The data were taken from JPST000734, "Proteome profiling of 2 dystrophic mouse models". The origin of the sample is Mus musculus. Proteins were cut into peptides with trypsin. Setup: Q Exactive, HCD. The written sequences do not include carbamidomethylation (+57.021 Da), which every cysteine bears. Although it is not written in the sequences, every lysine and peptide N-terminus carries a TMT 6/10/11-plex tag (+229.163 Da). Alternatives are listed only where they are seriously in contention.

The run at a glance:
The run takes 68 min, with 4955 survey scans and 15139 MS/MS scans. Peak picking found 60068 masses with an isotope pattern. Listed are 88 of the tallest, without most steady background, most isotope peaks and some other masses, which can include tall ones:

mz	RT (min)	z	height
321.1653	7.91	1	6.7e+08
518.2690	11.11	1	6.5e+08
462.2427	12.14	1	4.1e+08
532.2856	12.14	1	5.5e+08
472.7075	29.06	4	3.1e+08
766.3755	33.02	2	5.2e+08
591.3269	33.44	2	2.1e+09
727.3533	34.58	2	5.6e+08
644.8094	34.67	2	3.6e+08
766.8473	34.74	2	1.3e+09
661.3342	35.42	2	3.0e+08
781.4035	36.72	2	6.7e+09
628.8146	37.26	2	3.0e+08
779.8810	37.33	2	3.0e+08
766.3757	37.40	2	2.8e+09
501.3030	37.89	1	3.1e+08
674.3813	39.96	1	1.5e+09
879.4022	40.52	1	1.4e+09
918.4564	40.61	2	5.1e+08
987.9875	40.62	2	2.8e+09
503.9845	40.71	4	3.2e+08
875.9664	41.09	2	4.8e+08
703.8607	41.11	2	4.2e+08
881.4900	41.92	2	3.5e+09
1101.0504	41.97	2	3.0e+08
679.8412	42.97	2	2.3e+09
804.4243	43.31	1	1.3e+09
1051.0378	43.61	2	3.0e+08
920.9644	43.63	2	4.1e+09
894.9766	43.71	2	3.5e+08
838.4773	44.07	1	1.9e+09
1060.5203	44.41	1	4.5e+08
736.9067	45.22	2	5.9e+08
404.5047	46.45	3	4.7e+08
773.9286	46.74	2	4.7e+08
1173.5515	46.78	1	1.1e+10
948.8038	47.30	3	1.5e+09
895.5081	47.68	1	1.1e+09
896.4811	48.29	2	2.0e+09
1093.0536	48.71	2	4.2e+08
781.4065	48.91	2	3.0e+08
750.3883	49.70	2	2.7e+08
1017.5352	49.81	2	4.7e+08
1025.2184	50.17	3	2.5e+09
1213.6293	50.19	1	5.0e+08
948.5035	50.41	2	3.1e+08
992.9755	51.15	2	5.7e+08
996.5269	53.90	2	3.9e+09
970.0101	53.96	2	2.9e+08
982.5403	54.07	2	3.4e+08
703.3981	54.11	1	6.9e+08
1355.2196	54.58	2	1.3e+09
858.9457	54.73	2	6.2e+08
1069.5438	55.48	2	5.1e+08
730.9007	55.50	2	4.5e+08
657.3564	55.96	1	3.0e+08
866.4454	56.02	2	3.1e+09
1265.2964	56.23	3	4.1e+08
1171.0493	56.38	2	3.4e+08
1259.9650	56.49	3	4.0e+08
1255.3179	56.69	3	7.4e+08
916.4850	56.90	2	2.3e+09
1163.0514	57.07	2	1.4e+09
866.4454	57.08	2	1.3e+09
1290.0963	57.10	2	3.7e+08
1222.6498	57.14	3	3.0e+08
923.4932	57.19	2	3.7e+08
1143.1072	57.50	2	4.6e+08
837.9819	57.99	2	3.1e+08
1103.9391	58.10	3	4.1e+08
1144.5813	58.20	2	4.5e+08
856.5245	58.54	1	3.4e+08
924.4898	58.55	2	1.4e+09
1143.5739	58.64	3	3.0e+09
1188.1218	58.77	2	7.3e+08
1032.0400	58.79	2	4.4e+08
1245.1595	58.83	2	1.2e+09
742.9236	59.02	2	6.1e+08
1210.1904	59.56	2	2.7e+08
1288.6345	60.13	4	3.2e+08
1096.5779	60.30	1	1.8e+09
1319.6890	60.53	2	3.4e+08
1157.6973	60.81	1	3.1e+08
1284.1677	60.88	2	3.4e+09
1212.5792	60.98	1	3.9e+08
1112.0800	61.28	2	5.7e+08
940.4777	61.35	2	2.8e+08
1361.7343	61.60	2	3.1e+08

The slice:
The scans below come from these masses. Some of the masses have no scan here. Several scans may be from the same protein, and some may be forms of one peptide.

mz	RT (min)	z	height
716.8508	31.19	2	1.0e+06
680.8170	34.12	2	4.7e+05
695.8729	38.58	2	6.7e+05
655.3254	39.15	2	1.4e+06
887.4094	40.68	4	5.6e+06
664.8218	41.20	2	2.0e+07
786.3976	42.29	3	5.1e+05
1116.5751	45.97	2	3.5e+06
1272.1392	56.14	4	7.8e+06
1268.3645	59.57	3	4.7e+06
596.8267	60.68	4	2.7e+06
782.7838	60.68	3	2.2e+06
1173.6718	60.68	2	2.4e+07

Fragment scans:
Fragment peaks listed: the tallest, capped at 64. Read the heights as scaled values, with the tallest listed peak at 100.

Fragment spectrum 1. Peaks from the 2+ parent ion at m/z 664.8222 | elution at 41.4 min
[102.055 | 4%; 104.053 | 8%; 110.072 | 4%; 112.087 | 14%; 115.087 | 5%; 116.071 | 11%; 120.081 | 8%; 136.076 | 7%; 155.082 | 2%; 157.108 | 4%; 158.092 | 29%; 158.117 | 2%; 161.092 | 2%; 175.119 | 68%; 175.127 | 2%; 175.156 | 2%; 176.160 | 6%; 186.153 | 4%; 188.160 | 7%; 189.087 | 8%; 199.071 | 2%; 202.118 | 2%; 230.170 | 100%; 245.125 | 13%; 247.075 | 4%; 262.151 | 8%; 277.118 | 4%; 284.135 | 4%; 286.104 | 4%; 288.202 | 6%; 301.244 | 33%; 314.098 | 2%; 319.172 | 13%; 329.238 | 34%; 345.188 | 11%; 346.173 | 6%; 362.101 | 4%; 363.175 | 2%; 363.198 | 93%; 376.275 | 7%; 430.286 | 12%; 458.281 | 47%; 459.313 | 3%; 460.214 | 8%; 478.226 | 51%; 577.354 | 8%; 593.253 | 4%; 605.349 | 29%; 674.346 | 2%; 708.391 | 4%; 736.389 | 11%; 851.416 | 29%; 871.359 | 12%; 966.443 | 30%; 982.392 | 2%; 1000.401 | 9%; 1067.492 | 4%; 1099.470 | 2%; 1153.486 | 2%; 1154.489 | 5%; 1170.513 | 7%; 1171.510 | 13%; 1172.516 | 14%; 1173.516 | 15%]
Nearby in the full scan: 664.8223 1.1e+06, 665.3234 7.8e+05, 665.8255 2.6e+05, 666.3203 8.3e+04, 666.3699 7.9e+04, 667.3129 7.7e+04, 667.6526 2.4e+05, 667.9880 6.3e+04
Marked peaks: whole tag (230.170), y3 (363.198), y1 (175.119), y4 (478.226), b2 (458.281), b1 (329.238), a1 (301.244), b6 (966.443), b3 (605.349), y1-NH3 (158.092), b5 (851.416), immonium R-NH3 (112.087), y2-NH3 (245.125), y7 (871.359), a2 (430.286), y3-H2O (345.188), b4 (736.389), y8 (1000.401), y4-H2O (460.214), immonium M (104.053), a3 (577.354), y2 (262.151), int(TS) (189.087), immonium F (120.081), y3-NH3 (346.173), immonium E (102.055), a4 (708.391), b7 (1067.492), int(MDD) (362.101), int(EF) (277.118), y5 (593.253), int(MD) (247.075), y1-H2O (157.108), y8-H2O (982.392), int(TS-CO) (161.092)
Best candidate: VEFMDDTSR, very high
Protein: Small ribosomal subunit protein eS28 (Rps28, P62858)

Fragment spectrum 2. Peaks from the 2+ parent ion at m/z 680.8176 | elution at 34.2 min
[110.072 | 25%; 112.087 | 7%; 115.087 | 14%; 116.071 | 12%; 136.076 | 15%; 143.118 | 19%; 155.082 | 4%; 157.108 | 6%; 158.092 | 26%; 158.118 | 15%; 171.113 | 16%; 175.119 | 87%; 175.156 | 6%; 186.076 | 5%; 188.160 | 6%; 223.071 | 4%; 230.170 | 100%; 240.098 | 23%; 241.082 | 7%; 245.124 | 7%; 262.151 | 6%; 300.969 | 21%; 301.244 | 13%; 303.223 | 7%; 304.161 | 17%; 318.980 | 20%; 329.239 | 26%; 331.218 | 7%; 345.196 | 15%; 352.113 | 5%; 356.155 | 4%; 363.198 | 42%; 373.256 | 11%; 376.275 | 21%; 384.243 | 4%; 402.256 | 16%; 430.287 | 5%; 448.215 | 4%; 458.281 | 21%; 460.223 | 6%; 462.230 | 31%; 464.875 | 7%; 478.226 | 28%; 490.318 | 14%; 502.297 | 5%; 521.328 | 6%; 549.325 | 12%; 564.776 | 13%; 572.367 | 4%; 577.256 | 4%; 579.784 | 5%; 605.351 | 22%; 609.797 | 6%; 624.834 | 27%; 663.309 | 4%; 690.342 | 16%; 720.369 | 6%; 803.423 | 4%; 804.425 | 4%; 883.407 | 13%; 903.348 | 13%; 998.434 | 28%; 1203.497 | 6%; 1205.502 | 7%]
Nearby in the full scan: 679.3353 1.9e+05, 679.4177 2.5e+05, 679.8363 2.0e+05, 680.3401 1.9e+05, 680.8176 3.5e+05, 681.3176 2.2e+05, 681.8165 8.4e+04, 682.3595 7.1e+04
Against scan 1, the neutral mass is about 31.99 Da heavier. Shared peaks include scan 1's b1, b2, b3, y1, y2, y3 and y4. Moved by the same mass: scan 1's b5 to 883.407, b6 to 998.434, y7 to 903.348.
Marked peaks: whole tag (230.170), y1 (175.119), y3 (363.198), y4 (478.226), b6 (998.434), b1 (329.239), y1-NH3 (158.092), b3 (605.351), b2 (458.281), b5 (883.407), y7 (903.348), a1 (301.244), immonium R-NH3 (112.087), y2-NH3 (245.124), y1-H2O (157.108), y2 (262.151), a2 (430.287)
Best candidate: VEFM[Dioxidation]DDTSR, high
Protein: Small ribosomal subunit protein eS28 (Rps28, P62858)

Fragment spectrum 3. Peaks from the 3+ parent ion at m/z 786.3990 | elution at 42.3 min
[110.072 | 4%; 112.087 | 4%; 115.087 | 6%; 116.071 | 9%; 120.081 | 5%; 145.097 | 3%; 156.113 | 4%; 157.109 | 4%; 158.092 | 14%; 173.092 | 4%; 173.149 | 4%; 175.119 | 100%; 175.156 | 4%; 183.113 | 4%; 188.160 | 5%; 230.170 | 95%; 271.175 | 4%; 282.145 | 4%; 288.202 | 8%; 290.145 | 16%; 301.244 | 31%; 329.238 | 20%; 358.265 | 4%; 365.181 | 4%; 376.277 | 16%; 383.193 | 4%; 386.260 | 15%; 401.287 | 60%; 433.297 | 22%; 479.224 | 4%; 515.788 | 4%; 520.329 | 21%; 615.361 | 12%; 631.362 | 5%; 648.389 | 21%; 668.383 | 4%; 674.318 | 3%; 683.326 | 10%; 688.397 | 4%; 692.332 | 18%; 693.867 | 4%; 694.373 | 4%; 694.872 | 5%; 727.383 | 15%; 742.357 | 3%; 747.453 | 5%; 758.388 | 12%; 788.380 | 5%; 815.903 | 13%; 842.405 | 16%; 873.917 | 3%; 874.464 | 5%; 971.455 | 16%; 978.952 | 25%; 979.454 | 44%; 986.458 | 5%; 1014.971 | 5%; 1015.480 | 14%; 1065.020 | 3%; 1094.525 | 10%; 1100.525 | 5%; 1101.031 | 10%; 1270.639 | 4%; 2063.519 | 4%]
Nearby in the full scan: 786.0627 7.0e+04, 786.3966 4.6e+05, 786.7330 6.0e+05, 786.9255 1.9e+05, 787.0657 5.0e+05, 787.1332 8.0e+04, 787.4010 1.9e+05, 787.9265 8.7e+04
Marked peaks: y1 (175.119), whole tag (230.170), y3 (401.287), b17++ iso1 (979.454), a1 (301.244), b17++ (978.952), b1 (329.238), b6 (842.405), b7 (971.455), b2 (386.260), b5 (727.383), y1-NH3 (158.092), y15++ (815.903), y14++ (758.388), y2 (288.202), y18++ (986.458), y19++ (1014.971), y8 (874.464), y13++ iso2 (694.872), y13++ iso1 (694.373), immonium R-NH3 (112.087), y1-H2O (157.109), y2-NH3 (271.175), a2 (358.265), y13++ (693.867), y12-NH3 (1270.639), y6 (688.397), int(AT) (173.092), y9++ (515.788), b12++ (742.357), int(AT-CO) (145.097)
Best candidate: VGPEDDEVGAERGEATDLLR, very high
Protein: Caveolae-associated protein 1 (Cavin1, O54724)

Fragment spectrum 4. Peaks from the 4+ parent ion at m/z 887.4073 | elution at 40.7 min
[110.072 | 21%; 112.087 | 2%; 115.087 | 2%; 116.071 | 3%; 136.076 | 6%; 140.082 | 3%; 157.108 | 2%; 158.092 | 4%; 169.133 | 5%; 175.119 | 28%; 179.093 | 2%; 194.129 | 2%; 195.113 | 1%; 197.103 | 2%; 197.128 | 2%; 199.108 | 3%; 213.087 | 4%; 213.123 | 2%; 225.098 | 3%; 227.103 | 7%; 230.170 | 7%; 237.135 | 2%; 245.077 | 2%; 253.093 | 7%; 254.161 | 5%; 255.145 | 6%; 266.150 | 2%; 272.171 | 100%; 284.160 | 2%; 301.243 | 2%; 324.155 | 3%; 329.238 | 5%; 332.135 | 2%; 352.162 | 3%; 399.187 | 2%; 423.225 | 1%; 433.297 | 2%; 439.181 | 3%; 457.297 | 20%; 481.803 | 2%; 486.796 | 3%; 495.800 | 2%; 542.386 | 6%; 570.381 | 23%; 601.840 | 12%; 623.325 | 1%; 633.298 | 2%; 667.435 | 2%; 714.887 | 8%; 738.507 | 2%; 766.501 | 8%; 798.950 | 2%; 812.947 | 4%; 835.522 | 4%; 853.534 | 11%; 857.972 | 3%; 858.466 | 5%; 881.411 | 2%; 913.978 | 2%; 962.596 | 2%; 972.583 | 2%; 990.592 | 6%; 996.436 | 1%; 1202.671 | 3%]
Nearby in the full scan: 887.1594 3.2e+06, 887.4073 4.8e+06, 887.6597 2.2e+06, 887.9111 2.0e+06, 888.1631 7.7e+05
Marked peaks: y2 (272.171), y1 (175.119), b3 (570.381), immonium H (110.072), b2 (457.297), b9++ (601.840), b6 (853.534), b11++ (714.887), b5 (766.501), whole tag (230.170), int(PE) (227.103), int(HD) (253.093), a3 (542.386), b7 (990.592), immonium Y (136.076), y2-NH3 (255.145), y2-H2O (254.161), b1 (329.238), int(PV-CO) (169.133), b13++ (812.947), int(PD) (213.087), b6-H2O (835.522), y1-NH3 (158.092), int(PE-CO) (199.108), b9 (1202.671), int(PEP) (324.155), int(VHD) (352.162), int(SH) (225.098), int(PDPE) (439.181), b7-H2O++ (486.796), int(SH-CO) (197.103), b7++ (495.800), a7 (962.596), int(PVS) (284.160), b7-H2O (972.583), a1 (301.243), immonium R-NH3 (112.087), int(PVS-H2O) (266.150), int(PVSD) (399.187), b15++ (913.978), b4 (667.435), int(PV) (197.128), y7 (881.411), int(PVSHPD) (633.298), int(VH) (237.135), y1-H2O (157.108), a5 (738.507), int(ED) (245.077), y5 (623.325), y8 (996.436), int(PEPV) (423.225)
Best candidate: VQIPVSHPDPEPVSDNEDDSYDEEVHDPR with an M+1 precursor, moderate; or VQIPVSHPDPEPVSDN[Deamidated]EDDSYDEEVHDPR, very low
Protein: Tight junction protein 1 (Tjp1, P39447)

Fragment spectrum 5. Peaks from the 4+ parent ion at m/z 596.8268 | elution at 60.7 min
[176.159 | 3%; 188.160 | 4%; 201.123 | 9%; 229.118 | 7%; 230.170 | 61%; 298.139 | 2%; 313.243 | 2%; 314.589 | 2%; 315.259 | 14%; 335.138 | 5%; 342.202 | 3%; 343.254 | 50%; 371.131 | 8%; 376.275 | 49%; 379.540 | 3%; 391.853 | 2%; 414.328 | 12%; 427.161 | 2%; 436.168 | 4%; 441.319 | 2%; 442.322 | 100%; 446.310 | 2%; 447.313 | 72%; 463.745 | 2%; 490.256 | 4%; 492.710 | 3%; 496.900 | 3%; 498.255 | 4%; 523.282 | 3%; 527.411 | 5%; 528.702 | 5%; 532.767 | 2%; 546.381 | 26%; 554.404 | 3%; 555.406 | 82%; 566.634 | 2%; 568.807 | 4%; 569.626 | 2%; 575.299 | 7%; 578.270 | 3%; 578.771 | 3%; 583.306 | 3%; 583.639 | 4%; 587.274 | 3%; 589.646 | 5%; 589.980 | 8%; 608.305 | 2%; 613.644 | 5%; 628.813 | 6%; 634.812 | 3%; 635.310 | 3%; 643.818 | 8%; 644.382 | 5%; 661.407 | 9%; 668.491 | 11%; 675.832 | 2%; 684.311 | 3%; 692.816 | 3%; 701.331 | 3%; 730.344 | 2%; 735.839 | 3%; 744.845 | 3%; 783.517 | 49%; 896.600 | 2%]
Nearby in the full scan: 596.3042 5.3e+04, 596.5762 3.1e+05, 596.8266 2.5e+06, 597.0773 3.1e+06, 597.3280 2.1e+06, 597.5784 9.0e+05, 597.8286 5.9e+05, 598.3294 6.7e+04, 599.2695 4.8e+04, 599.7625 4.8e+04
Marked peaks: b2 (442.322), b3 (555.406), y2 (447.313), whole tag (230.170), b1 (343.254), b5 (783.517), y1 (376.275), y3 (546.381), a1 (315.259), a2 (414.328), b4 (668.491), int(LS) (201.123), y9++ (643.818), int(LD) (229.118), a3 (527.411), y8++ (587.274), y9-NH3++ (635.310), y11++ (744.845), y10-NH3++ (692.816), y11-H2O++ (735.839), y9-H2O++ (634.812), int(LLD) (342.202), y10++ (701.331), y8-H2O++ iso1 (578.771), y8-H2O++ (578.270), y6++ (463.745), b6 (896.600)
Best candidate: LVLLDLSDISCVQDVAK + a calcium ion in place of two protons (+37.947 Da) (site open), high
Protein: Dehydrogenase/reductase SDR family member 7C (Dhrs7c, Q8CHS7)

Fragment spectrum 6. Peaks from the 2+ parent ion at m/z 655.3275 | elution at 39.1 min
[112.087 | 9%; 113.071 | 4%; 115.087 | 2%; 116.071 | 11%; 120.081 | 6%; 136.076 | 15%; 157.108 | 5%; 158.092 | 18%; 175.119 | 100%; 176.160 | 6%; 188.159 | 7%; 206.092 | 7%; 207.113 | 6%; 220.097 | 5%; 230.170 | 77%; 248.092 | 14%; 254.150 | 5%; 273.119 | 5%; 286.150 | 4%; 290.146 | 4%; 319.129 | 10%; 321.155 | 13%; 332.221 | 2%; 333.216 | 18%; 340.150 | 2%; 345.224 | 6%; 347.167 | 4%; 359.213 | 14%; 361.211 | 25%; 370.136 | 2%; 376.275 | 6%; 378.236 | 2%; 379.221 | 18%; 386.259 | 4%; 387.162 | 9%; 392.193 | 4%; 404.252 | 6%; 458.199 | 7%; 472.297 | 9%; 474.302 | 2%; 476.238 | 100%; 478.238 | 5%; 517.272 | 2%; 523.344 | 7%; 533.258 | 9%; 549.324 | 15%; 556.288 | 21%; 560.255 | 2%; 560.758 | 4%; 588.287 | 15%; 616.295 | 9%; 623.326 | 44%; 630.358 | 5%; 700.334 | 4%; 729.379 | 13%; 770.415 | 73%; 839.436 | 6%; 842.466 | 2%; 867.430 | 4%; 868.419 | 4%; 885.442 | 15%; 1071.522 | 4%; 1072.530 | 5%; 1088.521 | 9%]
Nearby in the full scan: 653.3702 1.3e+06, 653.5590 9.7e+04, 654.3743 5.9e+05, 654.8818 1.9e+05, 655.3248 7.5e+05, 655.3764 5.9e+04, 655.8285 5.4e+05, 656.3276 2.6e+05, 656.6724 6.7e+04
Marked peaks: b2 (476.238), y1 (175.119), whole tag (230.170), y7-CH4SO (770.415), p-CH4SO++ (623.326), b1 (361.211), a1 (333.216), y1-NH3 (158.092), y8-CH4SO (885.442), b5-CH4SO (729.379), b3 (533.258), y3-NH3 (387.162), immonium R-NH3 (112.087), b4-CH4SO (616.295), y2-NH3 (273.119), y5 (630.358), y1-H2O (157.108), y2 (290.146), b6-CH4SO (842.466), y4 (517.272)
Best candidate: MN[Deamidated]GM[Oxidation]LLNDR, very high
Protein: Polyadenylate-binding protein (Pabpc4, Q6PHQ9) (or a close relative)

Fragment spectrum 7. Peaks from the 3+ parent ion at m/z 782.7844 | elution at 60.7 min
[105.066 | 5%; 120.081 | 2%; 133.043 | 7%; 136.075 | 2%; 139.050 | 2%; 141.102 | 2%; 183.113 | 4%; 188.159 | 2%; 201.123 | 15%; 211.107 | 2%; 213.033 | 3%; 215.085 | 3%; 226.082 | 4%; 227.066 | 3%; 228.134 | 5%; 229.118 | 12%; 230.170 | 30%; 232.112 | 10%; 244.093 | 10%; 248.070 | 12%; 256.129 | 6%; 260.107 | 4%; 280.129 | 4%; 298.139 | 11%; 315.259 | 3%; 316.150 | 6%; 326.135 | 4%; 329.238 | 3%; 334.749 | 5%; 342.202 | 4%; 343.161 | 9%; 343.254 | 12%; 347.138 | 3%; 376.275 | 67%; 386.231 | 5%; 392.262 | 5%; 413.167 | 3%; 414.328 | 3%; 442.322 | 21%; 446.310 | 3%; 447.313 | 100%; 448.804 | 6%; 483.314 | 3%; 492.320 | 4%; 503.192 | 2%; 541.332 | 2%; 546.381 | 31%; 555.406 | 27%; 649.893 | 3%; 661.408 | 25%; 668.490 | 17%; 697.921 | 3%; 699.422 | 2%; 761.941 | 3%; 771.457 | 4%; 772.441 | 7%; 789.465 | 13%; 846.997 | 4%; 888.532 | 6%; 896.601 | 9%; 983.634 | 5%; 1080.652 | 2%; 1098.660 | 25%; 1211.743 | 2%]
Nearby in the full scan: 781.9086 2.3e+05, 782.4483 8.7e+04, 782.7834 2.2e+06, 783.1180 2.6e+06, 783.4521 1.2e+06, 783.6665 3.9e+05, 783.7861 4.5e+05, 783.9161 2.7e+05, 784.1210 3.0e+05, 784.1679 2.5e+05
Relative to scan 5, the neutral mass is about 37.95 Da lighter. Recurring here: scan 5's b1, b2, b3, b4, b6, y1, y2 and y3.
Marked peaks: y2 (447.313), y1 (376.275), y3 (546.381), whole tag (230.170), b3 (555.406), y4 (661.408), b8 (1098.660), b2 (442.322), b4 (668.490), int(LS) (201.123), y5 (789.465), int(LD) (229.118), int(SC) (248.070), b1 (343.254), int(DLS-H2O) (298.139), int(CV-CO) (232.112), int(QD) (244.093), b6 (896.601), int(VQD) (343.161), immonium C(cam) (133.043), y5-NH3 (772.441), int(DLS) (316.150), y6 (888.532), b7 (983.634), y5-H2O++ (386.231), int(VQ) (228.134), y5-H2O (771.457), int(LS-H2O) (183.113), int(CV) (260.107), int(LLD) (342.202), a1 (315.259), int(SCV) (347.138), a2 (414.328), b9 (1211.743), int(CVQD) (503.192), b8-H2O (1080.652)
Best candidate: LVLLDLSDISCVQDVAK, very high
Protein: Dehydrogenase/reductase SDR family member 7C (Dhrs7c, Q8CHS7)

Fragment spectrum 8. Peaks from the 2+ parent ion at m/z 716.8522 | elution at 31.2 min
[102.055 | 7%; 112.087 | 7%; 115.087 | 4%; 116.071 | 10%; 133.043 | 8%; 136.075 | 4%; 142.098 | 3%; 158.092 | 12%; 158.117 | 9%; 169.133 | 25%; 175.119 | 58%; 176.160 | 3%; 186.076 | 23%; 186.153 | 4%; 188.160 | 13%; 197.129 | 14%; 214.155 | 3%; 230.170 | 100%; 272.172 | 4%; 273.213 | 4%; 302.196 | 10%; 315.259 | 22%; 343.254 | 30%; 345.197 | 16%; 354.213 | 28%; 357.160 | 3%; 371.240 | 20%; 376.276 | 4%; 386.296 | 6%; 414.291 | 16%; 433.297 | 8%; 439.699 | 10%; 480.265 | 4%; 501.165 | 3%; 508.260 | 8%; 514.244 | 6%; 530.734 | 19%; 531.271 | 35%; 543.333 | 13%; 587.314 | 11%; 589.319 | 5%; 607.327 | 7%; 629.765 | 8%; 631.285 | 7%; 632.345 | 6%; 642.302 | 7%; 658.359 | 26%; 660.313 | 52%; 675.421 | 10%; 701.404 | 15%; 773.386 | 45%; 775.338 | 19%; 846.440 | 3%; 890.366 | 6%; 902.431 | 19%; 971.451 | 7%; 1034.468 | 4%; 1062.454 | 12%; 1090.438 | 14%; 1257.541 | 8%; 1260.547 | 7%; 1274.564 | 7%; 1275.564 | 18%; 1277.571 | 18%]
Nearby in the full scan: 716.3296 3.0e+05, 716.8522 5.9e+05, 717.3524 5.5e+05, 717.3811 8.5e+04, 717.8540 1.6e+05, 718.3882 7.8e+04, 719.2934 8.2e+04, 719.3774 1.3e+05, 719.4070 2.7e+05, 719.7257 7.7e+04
Marked peaks: whole tag (230.170), y1 (175.119), y5 (660.313), b5 (773.386), y4 (531.271), b1 (343.254), y3-NH3 (354.213), b4 (658.359), int(PV-CO) (169.133), a1 (315.259), y3 (371.240), b6 (902.431), y6 (775.338), b2 (414.291), y9 (1090.438), int(PV) (197.129), b3 (543.333), b7 (1062.454), y1-NH3 (158.092), immonium C(cam) (133.043), immonium R-NH3 (112.087), y5-H2O (642.302), immonium E (102.055), a2 (386.296), y4-NH3 (514.244), y7 (890.366), a7 (1034.468), int(CPV) (357.160)
Best candidate: LAEDDECPVR, very high
Protein: Coiled-coil domain-containing protein 117 (Ccdc117, Q6PB51)

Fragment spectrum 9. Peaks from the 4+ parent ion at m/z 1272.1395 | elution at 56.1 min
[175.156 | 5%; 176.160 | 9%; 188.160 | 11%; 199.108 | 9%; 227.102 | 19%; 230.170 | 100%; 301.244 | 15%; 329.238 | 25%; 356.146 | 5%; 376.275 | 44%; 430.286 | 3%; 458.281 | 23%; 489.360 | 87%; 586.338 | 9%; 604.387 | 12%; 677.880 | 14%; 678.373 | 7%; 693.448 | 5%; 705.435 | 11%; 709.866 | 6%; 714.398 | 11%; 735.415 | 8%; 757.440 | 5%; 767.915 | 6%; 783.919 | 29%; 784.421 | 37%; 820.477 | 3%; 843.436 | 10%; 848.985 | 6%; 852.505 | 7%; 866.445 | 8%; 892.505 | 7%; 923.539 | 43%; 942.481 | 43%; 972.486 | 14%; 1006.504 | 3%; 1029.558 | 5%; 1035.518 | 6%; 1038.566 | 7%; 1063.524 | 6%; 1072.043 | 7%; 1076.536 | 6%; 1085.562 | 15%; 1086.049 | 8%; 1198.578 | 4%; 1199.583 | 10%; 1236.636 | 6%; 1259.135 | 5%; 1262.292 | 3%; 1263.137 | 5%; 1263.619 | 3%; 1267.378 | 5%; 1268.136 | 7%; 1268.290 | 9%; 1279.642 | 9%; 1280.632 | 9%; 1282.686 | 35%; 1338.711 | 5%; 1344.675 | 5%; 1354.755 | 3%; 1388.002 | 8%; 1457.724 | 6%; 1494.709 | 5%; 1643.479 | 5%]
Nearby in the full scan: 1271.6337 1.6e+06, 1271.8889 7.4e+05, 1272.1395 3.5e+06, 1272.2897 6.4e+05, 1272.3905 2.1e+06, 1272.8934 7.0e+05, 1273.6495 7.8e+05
Marked peaks: whole tag (230.170), y2 (489.360), y1 (376.275), b14++ (942.481), y6 (923.539), b11++ iso1 (784.421), y9 (1282.686), b11++ (783.919), b1 (329.238), b2 (458.281), int(PE) (227.102), a1 (301.244), b7 (1085.562), b6 (972.486), b9++ (677.880), y3 (604.387), y4 (705.435), b4 (714.398), b5 (843.436), int(TP) (199.108), b3 (586.338), y12++ (892.505), y7 (1038.566), y5 (852.505), b17-H2O++ (1076.536), y11++ (848.985), y21++ (1457.724), int(PEE) (356.146), p-NH3++++ (1267.378), y19++ (1344.675), y10++ (820.477), a2 (430.286), b15++ (1006.504), b20-NH3++ (1263.619), b9 (1354.755)
Best candidate: VEQQEEILRPDTTDQGTPEFPEEELCSGKPFDAFTDLK with an M+2 precursor, high
Protein: Vitronectin (Vtn, P29788)

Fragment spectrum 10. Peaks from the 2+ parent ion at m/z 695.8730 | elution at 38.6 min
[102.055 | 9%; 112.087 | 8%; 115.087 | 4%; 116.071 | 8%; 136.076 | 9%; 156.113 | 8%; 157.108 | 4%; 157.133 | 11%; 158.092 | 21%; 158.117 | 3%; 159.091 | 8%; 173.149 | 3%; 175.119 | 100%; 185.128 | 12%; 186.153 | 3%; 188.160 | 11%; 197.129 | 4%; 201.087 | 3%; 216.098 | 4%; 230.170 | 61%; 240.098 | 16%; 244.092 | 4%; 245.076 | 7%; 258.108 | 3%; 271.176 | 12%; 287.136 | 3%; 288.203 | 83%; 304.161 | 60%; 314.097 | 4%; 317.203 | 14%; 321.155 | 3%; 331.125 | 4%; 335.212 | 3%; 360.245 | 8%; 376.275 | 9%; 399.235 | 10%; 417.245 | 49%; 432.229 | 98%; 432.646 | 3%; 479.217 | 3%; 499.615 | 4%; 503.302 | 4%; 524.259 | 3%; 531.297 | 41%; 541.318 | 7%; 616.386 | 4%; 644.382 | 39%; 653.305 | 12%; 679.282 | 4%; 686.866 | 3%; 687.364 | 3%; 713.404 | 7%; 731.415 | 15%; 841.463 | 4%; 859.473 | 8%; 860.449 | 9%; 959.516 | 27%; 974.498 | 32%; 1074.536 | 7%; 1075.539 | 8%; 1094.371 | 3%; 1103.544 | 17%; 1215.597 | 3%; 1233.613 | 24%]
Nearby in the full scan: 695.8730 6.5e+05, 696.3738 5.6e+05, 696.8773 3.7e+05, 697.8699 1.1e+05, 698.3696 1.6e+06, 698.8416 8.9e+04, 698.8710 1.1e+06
Marked peaks: y1 (175.119), b2 (432.229), y2 (288.203), whole tag (230.170), y3 (417.245), b3 (531.297), b4 (644.382), b7 (974.498), y8 (959.516), y1-NH3 (158.092), b8 (1103.544), b5 (731.415), b1 (317.203), y2-NH3 (271.176), y3-H2O (399.235), y7 (860.449), immonium E (102.055), b6 (859.473), y9 iso1 (1075.539), immonium R-NH3 (112.087), int(DE) (245.076), y9 (1074.536), b5-H2O (713.404), y1-H2O (157.108), a3 (503.302), int(SQ) (216.098), b6-H2O (841.463), int(SQD) (331.125), a4 (616.386), int(QD) (244.092), p-NH3++ (687.364), p-H2O++ (686.866)
Best candidate: SDVLSQDELR, very high
Protein: Centriole and centriolar satellite protein OFD1 (Ofd1, Q80Z25)

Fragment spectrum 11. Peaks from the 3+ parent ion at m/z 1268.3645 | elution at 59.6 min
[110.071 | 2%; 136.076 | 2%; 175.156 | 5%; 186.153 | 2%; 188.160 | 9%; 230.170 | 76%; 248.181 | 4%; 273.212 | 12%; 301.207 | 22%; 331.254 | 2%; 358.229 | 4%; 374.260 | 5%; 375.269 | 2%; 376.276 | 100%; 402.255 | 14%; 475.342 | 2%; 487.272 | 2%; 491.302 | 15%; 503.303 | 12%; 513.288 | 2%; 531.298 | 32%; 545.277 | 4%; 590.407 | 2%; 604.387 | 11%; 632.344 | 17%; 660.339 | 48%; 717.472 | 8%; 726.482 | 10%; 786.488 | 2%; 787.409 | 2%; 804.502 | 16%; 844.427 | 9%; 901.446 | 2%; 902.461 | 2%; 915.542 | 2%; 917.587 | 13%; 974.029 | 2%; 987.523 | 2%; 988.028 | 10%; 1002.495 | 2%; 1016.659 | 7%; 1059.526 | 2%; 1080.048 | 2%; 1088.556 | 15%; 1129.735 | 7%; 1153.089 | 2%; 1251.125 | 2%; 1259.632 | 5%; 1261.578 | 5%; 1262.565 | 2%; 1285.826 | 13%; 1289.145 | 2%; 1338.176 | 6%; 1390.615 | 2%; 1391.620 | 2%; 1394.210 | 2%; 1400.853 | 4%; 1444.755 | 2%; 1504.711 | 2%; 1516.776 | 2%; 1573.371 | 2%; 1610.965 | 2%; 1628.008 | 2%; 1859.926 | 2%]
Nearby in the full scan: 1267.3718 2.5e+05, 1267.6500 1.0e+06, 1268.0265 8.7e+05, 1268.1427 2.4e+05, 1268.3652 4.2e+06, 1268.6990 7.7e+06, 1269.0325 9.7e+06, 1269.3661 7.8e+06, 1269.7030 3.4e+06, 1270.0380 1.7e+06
Marked peaks: y1 (376.276), whole tag (230.170), b4 (660.339), b3 (531.298), b1 (301.207), a4 (632.344), y5 (804.502), b17++ (1088.556), y2 (491.302), b2 (402.255), y10 (1285.826), y6 (917.587), a1 (273.212), a3 (503.303), y3 (604.387), b6 (844.427), y4 (717.472), y7 (1016.659), y8 (1129.735), b11 (1261.578), b20++ (1259.632), a2 (374.260), y11 (1400.853), b15++ (987.523), b8 (1002.495), b12 iso1 (1391.620), b7 (901.446), b12 (1390.615), b9 (1059.526), y5-H2O (786.488), b3-H2O (513.288), b23++ (1394.210), y13-NH3 (1610.965), b17-NH3++ (1080.048), b20-NH3++ (1251.125)
Best candidate: ATEEPSGTGSDELIKSDQVN[Deamidated]GVLVLSLLDK, very high
Protein: Caveolae-associated protein 1 (Cavin1, O54724)

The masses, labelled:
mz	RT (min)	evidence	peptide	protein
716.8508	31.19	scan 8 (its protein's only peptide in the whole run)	LAEDDECPVR	Ccdc117 (rests on one peptide)
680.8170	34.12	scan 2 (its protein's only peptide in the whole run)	VEFM[Dioxidation]DDTSR	Rps28 (rests on one peptide)
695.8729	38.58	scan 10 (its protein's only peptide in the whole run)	SDVLSQDELR	Ofd1 (rests on one peptide)
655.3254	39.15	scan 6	MN[Deamidated]GM[Oxidation]LLNDR	Pabpc4 (or a close relative)
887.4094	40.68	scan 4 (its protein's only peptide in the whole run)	VQIPVSHPDPEPVSDNEDDSYDEEVHDPR with an M+1 precursor (uncertain)	Tjp1 (rests on one peptide)
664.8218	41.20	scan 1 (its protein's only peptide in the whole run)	VEFMDDTSR	Rps28 (rests on one peptide)
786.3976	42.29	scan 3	VGPEDDEVGAERGEATDLLR	Cavin1
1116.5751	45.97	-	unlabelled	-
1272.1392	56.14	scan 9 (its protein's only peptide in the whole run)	VEQQEEILRPDTTDQGTPEFPEEELCSGKPFDAFTDLK with an M+2 precursor	Vtn (rests on one peptide)
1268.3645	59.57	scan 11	ATEEPSGTGSDELIKSDQVN[Deamidated]GVLVLSLLDK	Cavin1
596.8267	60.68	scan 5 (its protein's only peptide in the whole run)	LVLLDLSDISCVQDVAK, carrying a calcium ion in place of two protons (+37.947 Da) at an undetermined site	Dhrs7c (rests on one peptide)
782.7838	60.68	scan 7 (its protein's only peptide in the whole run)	LVLLDLSDISCVQDVAK	Dhrs7c (rests on one peptide)
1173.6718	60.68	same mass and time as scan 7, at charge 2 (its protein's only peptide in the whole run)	LVLLDLSDISCVQDVAK	Dhrs7c (rests on one peptide)

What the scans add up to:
- Scans 3 and 11: 2 peptides of Caveolae-associated protein 1 (Cavin1, O54724). These scans cover residues 33-62 and 346-365 of its 392 residues.